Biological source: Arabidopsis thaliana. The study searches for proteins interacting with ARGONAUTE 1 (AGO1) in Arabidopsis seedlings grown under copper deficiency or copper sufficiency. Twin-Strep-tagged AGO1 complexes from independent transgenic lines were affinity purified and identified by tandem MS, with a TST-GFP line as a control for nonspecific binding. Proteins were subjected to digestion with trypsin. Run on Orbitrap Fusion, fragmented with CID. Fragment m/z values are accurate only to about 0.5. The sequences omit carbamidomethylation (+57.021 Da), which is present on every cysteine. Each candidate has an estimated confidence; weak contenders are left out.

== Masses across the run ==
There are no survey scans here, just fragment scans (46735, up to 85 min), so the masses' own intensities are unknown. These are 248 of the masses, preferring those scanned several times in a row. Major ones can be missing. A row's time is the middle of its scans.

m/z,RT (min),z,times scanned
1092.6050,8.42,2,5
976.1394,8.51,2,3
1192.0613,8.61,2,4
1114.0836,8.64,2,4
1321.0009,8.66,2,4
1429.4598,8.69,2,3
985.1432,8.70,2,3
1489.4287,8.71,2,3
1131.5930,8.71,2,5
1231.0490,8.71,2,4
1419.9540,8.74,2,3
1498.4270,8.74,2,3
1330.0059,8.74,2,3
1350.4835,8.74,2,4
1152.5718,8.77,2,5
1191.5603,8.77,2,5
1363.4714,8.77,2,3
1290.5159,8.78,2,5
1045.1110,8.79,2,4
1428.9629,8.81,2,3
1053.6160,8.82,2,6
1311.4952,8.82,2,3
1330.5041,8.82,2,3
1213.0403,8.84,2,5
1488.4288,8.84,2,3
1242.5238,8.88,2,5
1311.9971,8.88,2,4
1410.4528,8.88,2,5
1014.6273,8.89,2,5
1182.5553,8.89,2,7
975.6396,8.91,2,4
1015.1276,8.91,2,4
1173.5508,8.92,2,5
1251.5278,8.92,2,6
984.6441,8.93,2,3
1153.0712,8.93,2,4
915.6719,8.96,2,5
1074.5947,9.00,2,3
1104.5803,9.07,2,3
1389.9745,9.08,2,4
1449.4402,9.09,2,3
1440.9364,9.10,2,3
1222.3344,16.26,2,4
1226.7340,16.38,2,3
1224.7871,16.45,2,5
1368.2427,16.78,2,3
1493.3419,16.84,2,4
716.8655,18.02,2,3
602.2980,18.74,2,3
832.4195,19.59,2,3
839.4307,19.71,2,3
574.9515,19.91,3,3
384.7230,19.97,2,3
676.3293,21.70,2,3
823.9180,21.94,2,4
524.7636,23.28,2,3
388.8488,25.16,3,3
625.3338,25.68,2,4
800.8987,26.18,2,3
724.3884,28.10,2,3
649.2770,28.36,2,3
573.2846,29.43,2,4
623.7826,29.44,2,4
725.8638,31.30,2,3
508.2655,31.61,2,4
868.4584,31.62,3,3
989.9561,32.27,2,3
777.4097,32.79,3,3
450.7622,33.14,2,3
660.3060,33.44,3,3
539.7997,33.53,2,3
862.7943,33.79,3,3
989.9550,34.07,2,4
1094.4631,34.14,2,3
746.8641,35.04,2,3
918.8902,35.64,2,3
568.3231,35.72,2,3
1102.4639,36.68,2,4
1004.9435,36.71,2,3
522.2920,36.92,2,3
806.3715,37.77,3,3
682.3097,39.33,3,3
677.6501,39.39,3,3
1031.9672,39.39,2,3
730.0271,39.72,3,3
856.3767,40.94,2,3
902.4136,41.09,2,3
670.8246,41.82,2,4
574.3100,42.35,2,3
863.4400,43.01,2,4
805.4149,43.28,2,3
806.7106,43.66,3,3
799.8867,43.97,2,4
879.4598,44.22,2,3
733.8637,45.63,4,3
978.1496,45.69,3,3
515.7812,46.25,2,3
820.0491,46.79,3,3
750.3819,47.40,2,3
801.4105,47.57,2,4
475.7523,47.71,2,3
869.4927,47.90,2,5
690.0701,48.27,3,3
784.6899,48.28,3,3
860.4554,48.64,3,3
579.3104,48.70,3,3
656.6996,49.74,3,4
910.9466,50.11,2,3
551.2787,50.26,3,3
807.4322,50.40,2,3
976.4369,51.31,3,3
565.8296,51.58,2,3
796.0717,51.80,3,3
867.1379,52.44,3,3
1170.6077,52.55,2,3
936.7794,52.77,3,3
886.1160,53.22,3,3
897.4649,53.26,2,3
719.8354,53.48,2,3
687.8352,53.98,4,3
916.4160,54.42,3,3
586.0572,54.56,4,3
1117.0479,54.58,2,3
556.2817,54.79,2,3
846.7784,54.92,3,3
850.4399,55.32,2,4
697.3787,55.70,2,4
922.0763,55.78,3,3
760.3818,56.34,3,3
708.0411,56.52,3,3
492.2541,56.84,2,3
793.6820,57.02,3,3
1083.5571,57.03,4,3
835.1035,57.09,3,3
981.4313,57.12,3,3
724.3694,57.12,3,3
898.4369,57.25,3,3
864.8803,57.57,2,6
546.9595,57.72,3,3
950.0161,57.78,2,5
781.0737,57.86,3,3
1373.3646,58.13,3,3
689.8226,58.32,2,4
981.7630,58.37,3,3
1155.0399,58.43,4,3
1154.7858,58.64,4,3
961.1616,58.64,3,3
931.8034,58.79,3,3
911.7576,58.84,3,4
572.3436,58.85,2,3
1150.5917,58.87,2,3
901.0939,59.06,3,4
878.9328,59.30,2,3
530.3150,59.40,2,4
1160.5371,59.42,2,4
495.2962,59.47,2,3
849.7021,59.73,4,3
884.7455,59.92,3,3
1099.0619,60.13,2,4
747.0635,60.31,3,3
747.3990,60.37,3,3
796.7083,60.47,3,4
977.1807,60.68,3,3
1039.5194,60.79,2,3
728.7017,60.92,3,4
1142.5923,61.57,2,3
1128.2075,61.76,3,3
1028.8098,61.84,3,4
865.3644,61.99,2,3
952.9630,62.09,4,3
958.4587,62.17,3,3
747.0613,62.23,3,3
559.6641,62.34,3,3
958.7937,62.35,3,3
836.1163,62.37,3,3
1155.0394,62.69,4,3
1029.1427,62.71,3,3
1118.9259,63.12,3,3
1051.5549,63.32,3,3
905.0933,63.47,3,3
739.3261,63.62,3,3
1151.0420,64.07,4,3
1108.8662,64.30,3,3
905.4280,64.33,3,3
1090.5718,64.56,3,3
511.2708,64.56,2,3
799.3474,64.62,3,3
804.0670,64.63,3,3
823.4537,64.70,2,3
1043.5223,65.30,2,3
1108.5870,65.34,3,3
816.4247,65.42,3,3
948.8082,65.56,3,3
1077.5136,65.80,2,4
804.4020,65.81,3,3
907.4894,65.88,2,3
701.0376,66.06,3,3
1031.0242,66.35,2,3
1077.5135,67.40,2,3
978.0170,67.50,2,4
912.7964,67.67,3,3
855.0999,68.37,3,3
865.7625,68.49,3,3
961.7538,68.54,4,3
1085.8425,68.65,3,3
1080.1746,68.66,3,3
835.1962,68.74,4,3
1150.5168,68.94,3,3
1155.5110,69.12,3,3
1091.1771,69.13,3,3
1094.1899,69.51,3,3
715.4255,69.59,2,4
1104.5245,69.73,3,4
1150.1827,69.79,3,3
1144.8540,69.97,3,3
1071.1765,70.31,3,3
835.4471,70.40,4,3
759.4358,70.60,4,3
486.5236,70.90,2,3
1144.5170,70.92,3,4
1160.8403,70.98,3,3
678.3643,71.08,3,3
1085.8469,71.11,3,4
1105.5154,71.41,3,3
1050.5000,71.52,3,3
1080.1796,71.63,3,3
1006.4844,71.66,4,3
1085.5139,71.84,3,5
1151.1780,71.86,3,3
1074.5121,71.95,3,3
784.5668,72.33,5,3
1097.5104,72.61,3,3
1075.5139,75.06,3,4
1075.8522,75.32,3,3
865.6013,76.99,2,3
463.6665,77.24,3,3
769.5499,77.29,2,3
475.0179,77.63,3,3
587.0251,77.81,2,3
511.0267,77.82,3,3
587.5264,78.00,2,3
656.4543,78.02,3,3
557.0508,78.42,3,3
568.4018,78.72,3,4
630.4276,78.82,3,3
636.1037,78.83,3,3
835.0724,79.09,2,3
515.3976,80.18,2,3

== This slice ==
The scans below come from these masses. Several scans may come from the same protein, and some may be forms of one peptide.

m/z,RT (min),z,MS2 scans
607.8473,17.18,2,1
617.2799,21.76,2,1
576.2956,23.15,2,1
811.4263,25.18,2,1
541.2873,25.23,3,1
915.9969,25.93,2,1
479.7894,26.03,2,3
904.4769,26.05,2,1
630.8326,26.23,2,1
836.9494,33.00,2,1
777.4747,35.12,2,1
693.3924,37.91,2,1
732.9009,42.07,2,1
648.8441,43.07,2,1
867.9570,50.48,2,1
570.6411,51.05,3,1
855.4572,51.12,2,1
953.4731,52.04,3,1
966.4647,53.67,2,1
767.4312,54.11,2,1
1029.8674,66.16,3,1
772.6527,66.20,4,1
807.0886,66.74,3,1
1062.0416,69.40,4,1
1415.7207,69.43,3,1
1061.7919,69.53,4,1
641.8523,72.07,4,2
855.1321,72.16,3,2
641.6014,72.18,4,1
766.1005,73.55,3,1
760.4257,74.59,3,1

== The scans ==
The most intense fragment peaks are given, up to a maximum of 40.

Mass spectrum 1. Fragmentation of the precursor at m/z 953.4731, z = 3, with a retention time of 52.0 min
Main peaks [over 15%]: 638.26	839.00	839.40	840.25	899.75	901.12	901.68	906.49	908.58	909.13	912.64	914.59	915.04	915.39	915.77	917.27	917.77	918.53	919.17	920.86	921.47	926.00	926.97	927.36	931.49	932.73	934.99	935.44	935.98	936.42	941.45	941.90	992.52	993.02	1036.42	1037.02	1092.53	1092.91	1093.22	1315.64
Sequences that fit: {"EVNDSELSSPSSDNLEDAPPSISLVKK with an M+1 precursor": "55%"}
Ions assigned: 992.52 is y19^2, 1036.42 is y20^2, 1092.91 is y21^2, 839.40 is y24^3, 1315.64 is y25^2

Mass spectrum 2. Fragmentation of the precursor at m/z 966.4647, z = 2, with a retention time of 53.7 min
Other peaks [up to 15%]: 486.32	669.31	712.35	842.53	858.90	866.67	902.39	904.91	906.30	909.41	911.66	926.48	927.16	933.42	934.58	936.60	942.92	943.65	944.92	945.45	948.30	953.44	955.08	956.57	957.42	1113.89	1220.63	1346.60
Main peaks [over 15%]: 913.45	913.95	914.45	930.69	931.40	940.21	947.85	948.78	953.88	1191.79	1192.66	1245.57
Sequences that fit: {"ADLSGAATPDSSFPEPEIK": "90%"}
Ions assigned: 486.32 is y4, 712.35 is y6, 1245.57 is y11, 1346.60 is y12, 931.40 is y18^2, 1220.63 is b13, 669.31 is b8-H2O, 957.42 is precursor-H2O^2

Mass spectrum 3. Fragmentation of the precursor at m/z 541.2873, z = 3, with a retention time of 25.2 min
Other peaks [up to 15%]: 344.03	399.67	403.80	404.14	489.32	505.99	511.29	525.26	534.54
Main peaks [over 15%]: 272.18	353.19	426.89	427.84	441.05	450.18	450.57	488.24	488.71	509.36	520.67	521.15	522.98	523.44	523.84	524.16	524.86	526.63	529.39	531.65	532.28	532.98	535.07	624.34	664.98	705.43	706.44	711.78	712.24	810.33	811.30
Sequences that fit: {"AKEEQETTPVFSKK": "90%"}
Ions assigned: 509.36 is y4, 705.43 is y6, 404.14 is y7^2, 711.78 is y12^2, 399.67 is b7-H2O^2, 706.44 is y6 13C

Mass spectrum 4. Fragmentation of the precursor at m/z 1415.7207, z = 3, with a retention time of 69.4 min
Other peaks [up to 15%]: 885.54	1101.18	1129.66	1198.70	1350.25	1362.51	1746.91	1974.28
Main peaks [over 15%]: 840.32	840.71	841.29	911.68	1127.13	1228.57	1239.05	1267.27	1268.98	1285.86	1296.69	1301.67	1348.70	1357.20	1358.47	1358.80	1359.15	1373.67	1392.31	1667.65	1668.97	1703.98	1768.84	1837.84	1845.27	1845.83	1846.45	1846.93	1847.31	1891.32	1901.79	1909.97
Sequences that fit: {"LLSLQPTSADVVYKEVN(+0.98)DSELSSPSSDNLEDAPPSISLVK": "35%", "LLSLQPTSADVVYKEVNDSELSSPSSDN(+0.98)LEDAPPSISLVK": "25%", "LLSLQPTSADVVYKEVNDSELSSPSSDNLEDAPPSISLVK with an M+1 precursor": "15%"}
Ions assigned under the best match: 840.71 is y8, 1268.98 is y12, 1768.84 is y17, 1746.91 is y33^2, 1198.70 is y34^3, 1845.83 is y35^2, 1909.97 is y36^2, 1974.28 is b18, 1239.05 is b23^2, 911.68 is y9 or b9, 1667.65 is b31^2 or y31^2

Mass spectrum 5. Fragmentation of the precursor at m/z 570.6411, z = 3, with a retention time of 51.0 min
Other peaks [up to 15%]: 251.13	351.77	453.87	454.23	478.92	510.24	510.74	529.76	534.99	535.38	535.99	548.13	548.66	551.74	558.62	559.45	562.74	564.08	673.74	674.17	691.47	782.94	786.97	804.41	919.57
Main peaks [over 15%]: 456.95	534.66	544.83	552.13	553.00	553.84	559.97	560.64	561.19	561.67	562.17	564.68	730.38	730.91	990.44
Sequences that fit: {"HLLDKIADLESEAQK": "99%"}
Ions assigned: 562.17 is y5, 691.47 is y6, 804.41 is y7, 919.57 is y8, 990.44 is y9, 552.13 is y10^2, 730.38 is y13^2, 786.97 is y14^2, 251.13 is b2, 454.23 is b8^2, 510.24 is b9^2, 673.74 is y12^2 or b12-H2O^2, 564.68 is precursor-H2O^3

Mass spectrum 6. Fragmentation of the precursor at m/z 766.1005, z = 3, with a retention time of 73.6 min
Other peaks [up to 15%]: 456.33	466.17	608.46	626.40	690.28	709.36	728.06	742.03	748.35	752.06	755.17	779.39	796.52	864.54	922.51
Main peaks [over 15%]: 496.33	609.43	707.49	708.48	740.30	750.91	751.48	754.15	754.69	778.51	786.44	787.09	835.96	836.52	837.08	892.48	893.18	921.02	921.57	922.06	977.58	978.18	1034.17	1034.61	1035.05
Sequences that fit: {"QTLLGLVAPPELVEELKSTMK": "99%"}
Ions assigned: 466.17 is y4, 750.91 is y13^2, 786.44 is y14^2, 835.96 is y15^2, 892.48 is y16^2, 921.02 is y17^2, 977.58 is y18^2, 1034.17 is y19^2, 456.33 is b4, 626.40 is b6, 796.52 is b8, 893.18 is b9, 690.28 is y6-NH3, 742.03 is y13-H2O^2, 707.49 is y6 or b7-H2O

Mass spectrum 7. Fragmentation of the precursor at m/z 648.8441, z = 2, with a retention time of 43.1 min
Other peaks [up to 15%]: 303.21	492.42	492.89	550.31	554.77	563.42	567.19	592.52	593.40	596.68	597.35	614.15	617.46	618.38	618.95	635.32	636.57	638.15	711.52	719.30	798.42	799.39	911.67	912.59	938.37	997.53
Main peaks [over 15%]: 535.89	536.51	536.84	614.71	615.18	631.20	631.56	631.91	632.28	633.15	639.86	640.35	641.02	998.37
Sequences that fit: unidentified

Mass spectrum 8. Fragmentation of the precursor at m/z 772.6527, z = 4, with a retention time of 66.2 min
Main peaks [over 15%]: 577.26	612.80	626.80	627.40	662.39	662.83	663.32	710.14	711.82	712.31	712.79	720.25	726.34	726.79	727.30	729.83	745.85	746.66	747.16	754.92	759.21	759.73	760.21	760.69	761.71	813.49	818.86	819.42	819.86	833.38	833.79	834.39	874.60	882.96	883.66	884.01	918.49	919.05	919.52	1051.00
Sequences that fit: {"VRGEEEIPDGAVAVLTPDMPDVLSHVSVR": "90%"}
Ions assigned: 833.79 is y15^2, 918.49 is y17^2, 612.80 is y17^3, 813.49 is b7, 577.26 is b11^2, 711.82 is b14^2, 818.86 is b16^2, 882.96 is y16^2 or y25^3

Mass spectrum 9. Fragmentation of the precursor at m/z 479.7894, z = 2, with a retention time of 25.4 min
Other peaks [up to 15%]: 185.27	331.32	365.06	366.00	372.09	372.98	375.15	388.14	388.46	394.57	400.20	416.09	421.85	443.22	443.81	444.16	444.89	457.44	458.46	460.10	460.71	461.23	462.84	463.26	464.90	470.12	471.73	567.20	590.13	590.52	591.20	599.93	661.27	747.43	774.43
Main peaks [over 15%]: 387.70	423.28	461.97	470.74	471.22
Sequences that fit: {"LALASKAER": "99%"}
Ions assigned: 375.15 is y3, 590.13 is y5, 661.27 is y6, 331.32 is y6^2, 774.43 is y7, 387.70 is y7^2, 423.28 is y8^2, 185.27 is b2, 470.74 is precursor-H2O^2

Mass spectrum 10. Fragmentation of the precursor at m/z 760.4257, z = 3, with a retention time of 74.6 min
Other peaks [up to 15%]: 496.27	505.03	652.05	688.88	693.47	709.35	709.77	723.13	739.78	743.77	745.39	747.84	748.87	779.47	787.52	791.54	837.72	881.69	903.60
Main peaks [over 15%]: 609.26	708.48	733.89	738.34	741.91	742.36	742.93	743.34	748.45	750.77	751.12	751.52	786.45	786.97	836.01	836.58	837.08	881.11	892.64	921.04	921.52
Against scan 6, the neutral mass is about 17.02 Da lighter. Recurring here: scan 6's y13^2, y14^2, y15^2, y16^2 and y17^2. Shifted by that mass: that scan's b6 to 609.26, b8 to 779.47.
Sequences that fit: {"(-17.03)-QTLLGLVAPPELVEELKSTMK": "90%"}
Ions assigned: 836.58 is y7, 751.12 is y13^2, 786.45 is y14^2, 836.01 is y15^2, 892.64 is y16^2, 921.04 is y17^2, 496.27 is b5, 609.26 is b6, 708.48 is b7, 779.47 is b8, 709.35 is b7 13C

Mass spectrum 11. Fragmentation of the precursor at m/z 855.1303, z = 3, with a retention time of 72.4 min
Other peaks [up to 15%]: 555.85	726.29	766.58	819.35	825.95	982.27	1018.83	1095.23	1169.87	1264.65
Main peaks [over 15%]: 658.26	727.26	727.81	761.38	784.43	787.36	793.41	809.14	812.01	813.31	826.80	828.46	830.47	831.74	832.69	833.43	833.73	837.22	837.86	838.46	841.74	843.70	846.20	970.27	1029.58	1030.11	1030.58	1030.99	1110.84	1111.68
Sequences that fit: {"FVLEHVEEKNVEPLLEGLLEAR": "90%"}
Ions assigned: 658.26 is y6, 787.36 is y7, 1110.84 is y10, 727.81 is b12^2, 832.69 is b14^2, 982.27 is b17^2, 1095.23 is b19^2

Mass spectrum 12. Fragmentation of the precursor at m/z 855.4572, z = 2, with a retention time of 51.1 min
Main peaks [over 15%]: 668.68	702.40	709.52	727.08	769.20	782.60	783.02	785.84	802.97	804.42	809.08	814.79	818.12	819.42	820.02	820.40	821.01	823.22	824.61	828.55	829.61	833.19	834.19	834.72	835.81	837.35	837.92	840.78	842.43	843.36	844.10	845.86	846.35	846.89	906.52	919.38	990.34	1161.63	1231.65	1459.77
The same neutral mass as scan 5, in a different charge state and at about the same time. The peaks in common include scan 5's y7, y8 and y9.
Sequences that fit: {"HLLDKIADLESEAQK": "90%"}
Ions assigned: 804.42 is y7, 919.38 is y8, 990.34 is y9, 1231.65 is y11, 1459.77 is y13, 906.52 is b8, 782.60 is b14^2, 702.40 is b6-H2O, 846.35 is precursor-H2O^2

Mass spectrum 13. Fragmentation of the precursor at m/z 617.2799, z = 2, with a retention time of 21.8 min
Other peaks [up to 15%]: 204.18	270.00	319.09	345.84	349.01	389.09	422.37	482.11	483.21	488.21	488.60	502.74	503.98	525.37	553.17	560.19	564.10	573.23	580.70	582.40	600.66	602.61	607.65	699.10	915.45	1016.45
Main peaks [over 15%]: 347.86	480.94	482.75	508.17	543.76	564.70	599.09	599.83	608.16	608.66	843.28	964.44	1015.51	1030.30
Sequences that fit: {"FAGDGSSGHVDGK": "99%"}
Ions assigned: 204.18 is y2, 319.09 is y3, 699.10 is y7, 843.28 is y9, 422.37 is y9^2, 1015.51 is y11, 508.17 is y11^2, 543.76 is y12^2, 915.45 is b10, 1030.30 is b11, 608.16 is precursor-H2O^2, 1016.45 is y11 13C

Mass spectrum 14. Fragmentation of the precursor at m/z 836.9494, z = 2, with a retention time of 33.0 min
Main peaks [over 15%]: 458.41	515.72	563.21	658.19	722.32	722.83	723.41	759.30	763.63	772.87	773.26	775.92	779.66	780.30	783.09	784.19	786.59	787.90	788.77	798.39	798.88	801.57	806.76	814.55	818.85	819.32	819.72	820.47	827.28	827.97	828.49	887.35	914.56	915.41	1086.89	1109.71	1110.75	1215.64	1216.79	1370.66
Sequences that fit: {"KTLDEGDQGALKEIR": "99%"}
Ions assigned: 658.19 is y5, 786.59 is y7, 914.56 is y8, 1215.64 is y11, 722.83 is y13^2, 772.87 is y14^2, 458.41 is b4, 759.30 is b7, 887.35 is b8, 827.97 is precursor-H2O^2, 915.41 is y8 13C, 1216.79 is y11 13C

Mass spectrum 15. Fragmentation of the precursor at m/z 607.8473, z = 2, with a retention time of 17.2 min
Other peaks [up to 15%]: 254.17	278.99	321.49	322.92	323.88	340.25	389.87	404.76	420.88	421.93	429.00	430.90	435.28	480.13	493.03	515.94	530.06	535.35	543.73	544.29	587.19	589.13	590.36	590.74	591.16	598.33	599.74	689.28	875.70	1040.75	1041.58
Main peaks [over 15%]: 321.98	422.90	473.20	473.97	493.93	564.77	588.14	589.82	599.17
Sequences that fit: {"KPNSVTTPSKR": "98%"}
Ions assigned: 588.14 is y5, 689.28 is y6, 543.73 is y10^2, 321.98 is b3-H2O, 589.13 is y5 13C

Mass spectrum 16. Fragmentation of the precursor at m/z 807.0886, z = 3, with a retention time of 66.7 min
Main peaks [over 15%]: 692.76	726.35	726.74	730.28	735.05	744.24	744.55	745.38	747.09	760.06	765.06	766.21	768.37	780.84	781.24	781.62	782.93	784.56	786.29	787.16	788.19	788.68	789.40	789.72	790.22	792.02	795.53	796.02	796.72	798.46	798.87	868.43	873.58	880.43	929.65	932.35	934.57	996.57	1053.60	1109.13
Sequences that fit: {"AGDAIEKLYGTAQDIEGVIRDGK": "90%"}
Ions assigned: 744.55 is y7, 873.58 is y8, 730.28 is y14^2, 932.35 is y17^2, 996.57 is y18^2, 798.46 is b8, 745.38 is y7 13C

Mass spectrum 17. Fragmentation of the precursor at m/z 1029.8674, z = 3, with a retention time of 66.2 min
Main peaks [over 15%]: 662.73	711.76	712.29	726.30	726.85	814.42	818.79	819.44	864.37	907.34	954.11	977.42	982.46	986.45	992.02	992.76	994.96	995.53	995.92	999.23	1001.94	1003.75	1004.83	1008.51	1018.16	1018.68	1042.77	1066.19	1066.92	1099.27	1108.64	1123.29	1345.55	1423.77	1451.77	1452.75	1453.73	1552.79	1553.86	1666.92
Sequences that fit: {"VRGEEEIPDGAVAVLTPDMPDVLSHVSVR": "60%"}
Ions assigned: 1108.64 is y10, 1451.77 is y13, 726.30 is y13^2, 1552.79 is y14, 1003.75 is y19^2, 662.73 is b13^2, 712.29 is b14^2, 818.79 is b16^2, 1008.51 is b9-NH3, 1553.86 is y14 13C

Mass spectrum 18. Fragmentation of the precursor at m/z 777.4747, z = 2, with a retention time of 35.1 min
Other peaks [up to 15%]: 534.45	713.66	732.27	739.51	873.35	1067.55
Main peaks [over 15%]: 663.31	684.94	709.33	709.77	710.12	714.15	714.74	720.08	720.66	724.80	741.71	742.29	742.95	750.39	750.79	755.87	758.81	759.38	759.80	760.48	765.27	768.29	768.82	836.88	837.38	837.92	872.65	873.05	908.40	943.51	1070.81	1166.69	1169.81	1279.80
Sequences that fit: {"ANQAVNDKLLVLKK": "99%"}
Ions assigned: 713.66 is y6, 1070.81 is y9, 1169.81 is y10, 684.94 is y12^2, 742.29 is y13^2, 1067.55 is b10, 1166.69 is b11, 1279.80 is b12, 768.82 is precursor-H2O^2

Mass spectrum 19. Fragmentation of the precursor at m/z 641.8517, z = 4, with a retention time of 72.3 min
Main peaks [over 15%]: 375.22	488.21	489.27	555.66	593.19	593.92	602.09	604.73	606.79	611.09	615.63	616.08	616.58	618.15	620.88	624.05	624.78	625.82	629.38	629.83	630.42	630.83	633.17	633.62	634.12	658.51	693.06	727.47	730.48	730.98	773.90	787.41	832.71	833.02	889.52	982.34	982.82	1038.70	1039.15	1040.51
Sequences that fit: {"FVLEHVEEKNVEPLLEGLLEAR with an M+1 precursor": "85%"}
Ions assigned: 375.22 is y3, 488.21 is y4, 658.51 is y6, 787.41 is y7, 832.71 is b14^2, 593.19 is b15^3, 982.34 is b17^2, 730.48 is b19^3

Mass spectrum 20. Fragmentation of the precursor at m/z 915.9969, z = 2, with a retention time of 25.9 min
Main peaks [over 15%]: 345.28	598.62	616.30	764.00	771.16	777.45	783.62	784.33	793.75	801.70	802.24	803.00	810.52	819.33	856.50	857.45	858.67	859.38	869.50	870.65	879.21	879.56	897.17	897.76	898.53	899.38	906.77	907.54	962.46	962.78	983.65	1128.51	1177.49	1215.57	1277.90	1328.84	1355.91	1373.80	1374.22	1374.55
Sequences that fit: {"SNQKPVGHNPGVIGTPTK": "90%"}
Ions assigned: 345.28 is y3, 616.30 is y6, 869.50 is y9, 983.65 is y10, 1177.49 is y12, 1373.80 is y14, 962.46 is b9, 1215.57 is b12, 1328.84 is b13, 870.65 is y9 13C

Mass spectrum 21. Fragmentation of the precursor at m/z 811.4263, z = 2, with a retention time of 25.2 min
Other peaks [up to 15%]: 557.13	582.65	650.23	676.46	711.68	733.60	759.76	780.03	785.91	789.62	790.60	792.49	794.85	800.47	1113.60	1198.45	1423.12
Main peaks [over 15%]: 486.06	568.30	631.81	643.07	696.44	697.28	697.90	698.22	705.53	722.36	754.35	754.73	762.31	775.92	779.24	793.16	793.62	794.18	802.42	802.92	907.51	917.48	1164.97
Sequences that fit: {"AKEEQETTPVFSKK": "90%"}
Ions assigned: 705.53 is y6, 907.51 is y8, 775.92 is y13^2, 917.48 is b8, 1113.60 is b10, 789.62 is y7-NH3, 568.30 is b5-H2O, 697.28 is b6-H2O, 802.42 is precursor-H2O^2

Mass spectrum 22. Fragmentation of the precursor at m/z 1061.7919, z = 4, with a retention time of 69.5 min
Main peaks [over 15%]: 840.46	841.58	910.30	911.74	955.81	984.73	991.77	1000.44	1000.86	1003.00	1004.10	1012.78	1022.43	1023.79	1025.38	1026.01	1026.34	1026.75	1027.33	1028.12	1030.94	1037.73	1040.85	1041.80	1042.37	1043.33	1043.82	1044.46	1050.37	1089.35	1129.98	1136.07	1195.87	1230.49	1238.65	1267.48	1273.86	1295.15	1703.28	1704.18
Sequences that fit: {"LLSLQPTSADVVYKEVNDSELSSPSSDNLEDAPPSISLVK": "90%"}
Ions assigned: 1040.85 is y29^3, 1030.94 is b19^2, 1238.65 is b23^2, 840.46 is y8 or b8, 911.74 is y9 or b9, 1026.34 is y10 or b10, 1703.28 is y32^2 or b32^2

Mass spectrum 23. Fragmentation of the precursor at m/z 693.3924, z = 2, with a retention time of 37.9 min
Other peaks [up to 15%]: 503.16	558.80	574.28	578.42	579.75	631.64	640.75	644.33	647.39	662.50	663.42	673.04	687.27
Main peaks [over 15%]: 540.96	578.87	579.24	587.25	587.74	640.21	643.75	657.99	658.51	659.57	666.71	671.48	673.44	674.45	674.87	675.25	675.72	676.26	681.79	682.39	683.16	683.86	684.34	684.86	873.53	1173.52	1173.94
Sequences that fit: {"VIGQDEAVKAISR": "99%"}
Ions assigned: 574.28 is y5, 673.44 is y6, 873.53 is y8, 558.80 is y10^2, 1173.52 is y11, 587.25 is y11^2, 643.75 is y12^2, 684.34 is precursor-H2O^2

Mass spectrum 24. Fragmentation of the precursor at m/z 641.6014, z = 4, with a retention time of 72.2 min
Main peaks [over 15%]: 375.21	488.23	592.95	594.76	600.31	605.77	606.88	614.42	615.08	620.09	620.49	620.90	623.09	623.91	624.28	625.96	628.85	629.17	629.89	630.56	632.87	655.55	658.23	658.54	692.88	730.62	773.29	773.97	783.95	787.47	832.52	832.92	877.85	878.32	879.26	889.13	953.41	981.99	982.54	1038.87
Same neutral mass as scan 11, in a different charge state and at about the same time. The peaks in common include that scan's b14^2, b17^2, y6 and y7.
Sequences that fit: {"FVLEHVEEKNVEPLLEGLLEAR": "90%"}
Ions assigned: 375.21 is y3, 488.23 is y4, 658.54 is y6, 787.47 is y7, 620.49 is y11^2, 773.29 is y20^3, 832.52 is b14^2, 889.13 is b15^2, 953.41 is b16^2, 981.99 is b17^2, 1038.87 is b18^2, 730.62 is b19^3

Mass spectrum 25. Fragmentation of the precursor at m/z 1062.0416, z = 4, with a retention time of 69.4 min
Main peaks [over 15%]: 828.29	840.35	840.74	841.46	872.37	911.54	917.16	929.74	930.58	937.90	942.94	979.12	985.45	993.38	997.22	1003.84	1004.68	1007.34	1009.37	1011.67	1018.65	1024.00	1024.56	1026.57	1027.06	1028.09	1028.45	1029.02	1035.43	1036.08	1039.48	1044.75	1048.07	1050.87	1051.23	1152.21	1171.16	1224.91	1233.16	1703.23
Sequences that fit: {"LLSLQPTSADVVYKEVNDSELSSPSSDNLEDAPPSISLVK with an M+1 precursor": "55%"}
Ions assigned: 840.74 is y8, 1028.45 is y20^2, 929.74 is b17^2, 911.54 is y9 or b9, 1026.57 is y10 or b10, 1703.23 is y32^2 or b32^2

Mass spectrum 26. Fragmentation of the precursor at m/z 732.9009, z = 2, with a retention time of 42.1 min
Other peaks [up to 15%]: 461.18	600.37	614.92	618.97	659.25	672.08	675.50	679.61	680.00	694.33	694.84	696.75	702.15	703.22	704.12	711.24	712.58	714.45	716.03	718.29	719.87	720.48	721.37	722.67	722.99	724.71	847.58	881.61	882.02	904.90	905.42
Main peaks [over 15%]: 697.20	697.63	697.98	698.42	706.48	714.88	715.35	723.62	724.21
Sequences that fit: {"ISSSGSVTTIAGGISK": "60%"}
Ions assigned: 461.18 is y5, 847.58 is y9, 600.37 is b7-H2O, 723.62 is precursor-H2O^2

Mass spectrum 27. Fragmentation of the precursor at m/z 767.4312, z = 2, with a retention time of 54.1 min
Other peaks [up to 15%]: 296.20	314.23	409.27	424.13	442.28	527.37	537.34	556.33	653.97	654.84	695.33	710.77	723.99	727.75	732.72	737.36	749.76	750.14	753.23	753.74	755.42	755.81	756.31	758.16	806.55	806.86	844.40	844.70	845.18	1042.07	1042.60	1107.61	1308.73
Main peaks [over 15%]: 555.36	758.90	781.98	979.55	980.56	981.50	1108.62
Sequences that fit: {"LLSLQPTSADVVYK": "99%"}
Ions assigned: 409.27 is y3, 979.55 is y9, 1107.61 is y10, 654.84 is y12^2, 314.23 is b3, 555.36 is b5, 296.20 is b3-H2O, 537.34 is b5-H2O, 1108.62 is b11-NH3, 527.37 is a5

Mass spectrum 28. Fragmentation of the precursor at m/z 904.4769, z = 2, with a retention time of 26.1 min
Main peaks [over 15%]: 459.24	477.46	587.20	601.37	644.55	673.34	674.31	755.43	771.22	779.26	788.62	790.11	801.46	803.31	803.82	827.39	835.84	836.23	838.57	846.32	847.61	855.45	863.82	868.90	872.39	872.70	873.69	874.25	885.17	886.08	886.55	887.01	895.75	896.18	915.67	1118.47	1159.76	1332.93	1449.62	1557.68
Sequences that fit: {"HITLANNENKPVTNSR": "90%"}
Ions assigned: 477.46 is y4, 673.34 is y6, 801.46 is y7, 915.67 is y8, 1557.68 is y14, 779.26 is y14^2, 836.23 is y15^2, 459.24 is y4-H2O, 1118.47 is b10-NH3, 895.75 is precursor-H2O^2

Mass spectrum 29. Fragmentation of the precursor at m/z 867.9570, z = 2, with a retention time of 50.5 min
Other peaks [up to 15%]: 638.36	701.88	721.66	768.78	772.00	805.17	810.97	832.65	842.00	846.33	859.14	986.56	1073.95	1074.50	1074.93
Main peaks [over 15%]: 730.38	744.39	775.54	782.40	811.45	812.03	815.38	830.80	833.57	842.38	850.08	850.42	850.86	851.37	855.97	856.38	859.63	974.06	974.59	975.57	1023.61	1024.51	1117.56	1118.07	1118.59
Sequences that fit: {"LYGTAQDIEGVIRDGK": "90%"}
Ions assigned: 744.39 is y7, 986.56 is y9, 811.45 is y15^2, 859.14 is precursor-H2O^2

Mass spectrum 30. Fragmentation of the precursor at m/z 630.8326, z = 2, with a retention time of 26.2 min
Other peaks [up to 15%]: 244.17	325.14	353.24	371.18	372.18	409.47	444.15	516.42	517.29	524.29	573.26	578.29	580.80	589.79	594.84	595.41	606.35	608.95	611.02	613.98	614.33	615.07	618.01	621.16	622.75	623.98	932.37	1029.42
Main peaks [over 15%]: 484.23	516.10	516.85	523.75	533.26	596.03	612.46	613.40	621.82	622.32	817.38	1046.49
Sequences that fit: {"TLNDNGITKER": "99%"}
Ions assigned: 533.26 is y4, 817.38 is y7, 409.47 is y7^2, 932.37 is y8, 1046.49 is y9, 523.75 is y9^2, 580.80 is y10^2, 444.15 is b4, 1029.42 is y9-NH3, 621.82 is precursor-H2O^2

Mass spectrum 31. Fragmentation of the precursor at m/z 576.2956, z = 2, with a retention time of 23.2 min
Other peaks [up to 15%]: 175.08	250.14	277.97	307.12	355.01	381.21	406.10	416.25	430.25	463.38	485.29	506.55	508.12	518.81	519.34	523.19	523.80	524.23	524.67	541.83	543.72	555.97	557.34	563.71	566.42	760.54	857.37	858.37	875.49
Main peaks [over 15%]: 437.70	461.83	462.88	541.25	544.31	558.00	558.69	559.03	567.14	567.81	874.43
Sequences that fit: {"NYNTDKIQR": "99%"}
Ions assigned: 175.08 is y1, 416.25 is y3, 544.31 is y4, 760.54 is y6, 874.43 is y7, 437.70 is y7^2, 519.34 is y8^2, 277.97 is b2, 857.37 is y7-NH3, 250.14 is a2, 567.14 is precursor-H2O^2, 875.49 is y7 13C

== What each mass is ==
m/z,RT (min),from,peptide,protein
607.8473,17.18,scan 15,KPNSVTTPSKR,RRM domain-containing protein (A0A5S9Y9L8)
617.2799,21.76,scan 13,FAGDGSSGHVDGK,Teneurin NHL domain-containing protein (A0A654EHN8)
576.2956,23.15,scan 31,NYNTDKIQR,GWD1
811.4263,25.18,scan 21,AKEEQETTPVFSKK,GWD1
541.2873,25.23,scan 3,AKEEQETTPVFSKK,GWD1
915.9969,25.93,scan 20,SNQKPVGHNPGVIGTPTK,GBF-interacting protein 1 N-terminal domain-containing protein (Q9LVK1)
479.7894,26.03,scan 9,LALASKAER,GWD1
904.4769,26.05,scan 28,HITLANNENKPVTNSR,ECT1
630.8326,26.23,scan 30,TLNDNGITKER,GWD1
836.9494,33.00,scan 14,KTLDEGDQGALKEIR,GWD1
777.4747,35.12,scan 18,ANQAVNDKLLVLKK,GWD1
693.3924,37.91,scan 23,VIGQDEAVKAISR,CLPC2
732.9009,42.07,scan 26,ISSSGSVTTIAGGISK (uncertain),"Teneurin NHL domain-containing protein (A0A654EHN8), if the peptide is right"
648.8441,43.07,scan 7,unknown,-
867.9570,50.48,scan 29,LYGTAQDIEGVIRDGK,GWD1
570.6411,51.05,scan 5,HLLDKIADLESEAQK,GWD1
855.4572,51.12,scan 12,HLLDKIADLESEAQK,GWD1
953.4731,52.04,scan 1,EVNDSELSSPSSDNLEDAPPSISLVKK with an M+1 precursor (uncertain),"GWD1, if the peptide is right"
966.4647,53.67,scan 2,ADLSGAATPDSSFPEPEIK,LPAT1
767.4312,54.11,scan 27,LLSLQPTSADVVYK,GWD1
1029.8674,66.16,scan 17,VRGEEEIPDGAVAVLTPDMPDVLSHVSVR (uncertain),"GWD1, if the peptide is right"
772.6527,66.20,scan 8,VRGEEEIPDGAVAVLTPDMPDVLSHVSVR,GWD1
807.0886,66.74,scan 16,AGDAIEKLYGTAQDIEGVIRDGK,GWD1
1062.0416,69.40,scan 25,LLSLQPTSADVVYKEVNDSELSSPSSDNLEDAPPSISLVK with an M+1 precursor (uncertain),"GWD1, if the peptide is right"
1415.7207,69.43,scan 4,LLSLQPTSADVVYKEVN(+0.98)DSELSSPSSDNLEDAPPSISLVK (only a guess),"GWD1, if the peptide is right"
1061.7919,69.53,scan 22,LLSLQPTSADVVYKEVNDSELSSPSSDNLEDAPPSISLVK,GWD1
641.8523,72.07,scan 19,FVLEHVEEKNVEPLLEGLLEAR with an M+1 precursor,GWD1
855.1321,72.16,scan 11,FVLEHVEEKNVEPLLEGLLEAR,GWD1
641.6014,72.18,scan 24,FVLEHVEEKNVEPLLEGLLEAR,GWD1
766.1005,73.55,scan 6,QTLLGLVAPPELVEELKSTMK,GWD1
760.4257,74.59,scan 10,(-17.03)-QTLLGLVAPPELVEELKSTMK,GWD1

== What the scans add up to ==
- Scans 3, 5, 6, 8, 9, 10, 11, 12, 14, 16, 18, 19, 21, 22, 24, 27, 29, 30 and 31: 14 peptides of Alpha-glucan water dikinase 1, chloroplastic (GWD1, Q9SAC6). These scans cover residues 300-308, 347-360, 496-510, 662-672, 753-774, 876-884, 980-1008, 1035-1074, 1132-1180 and 1367-1389 of its 1399 residues. Scans 1, 4, 17 and 25 may belong here too.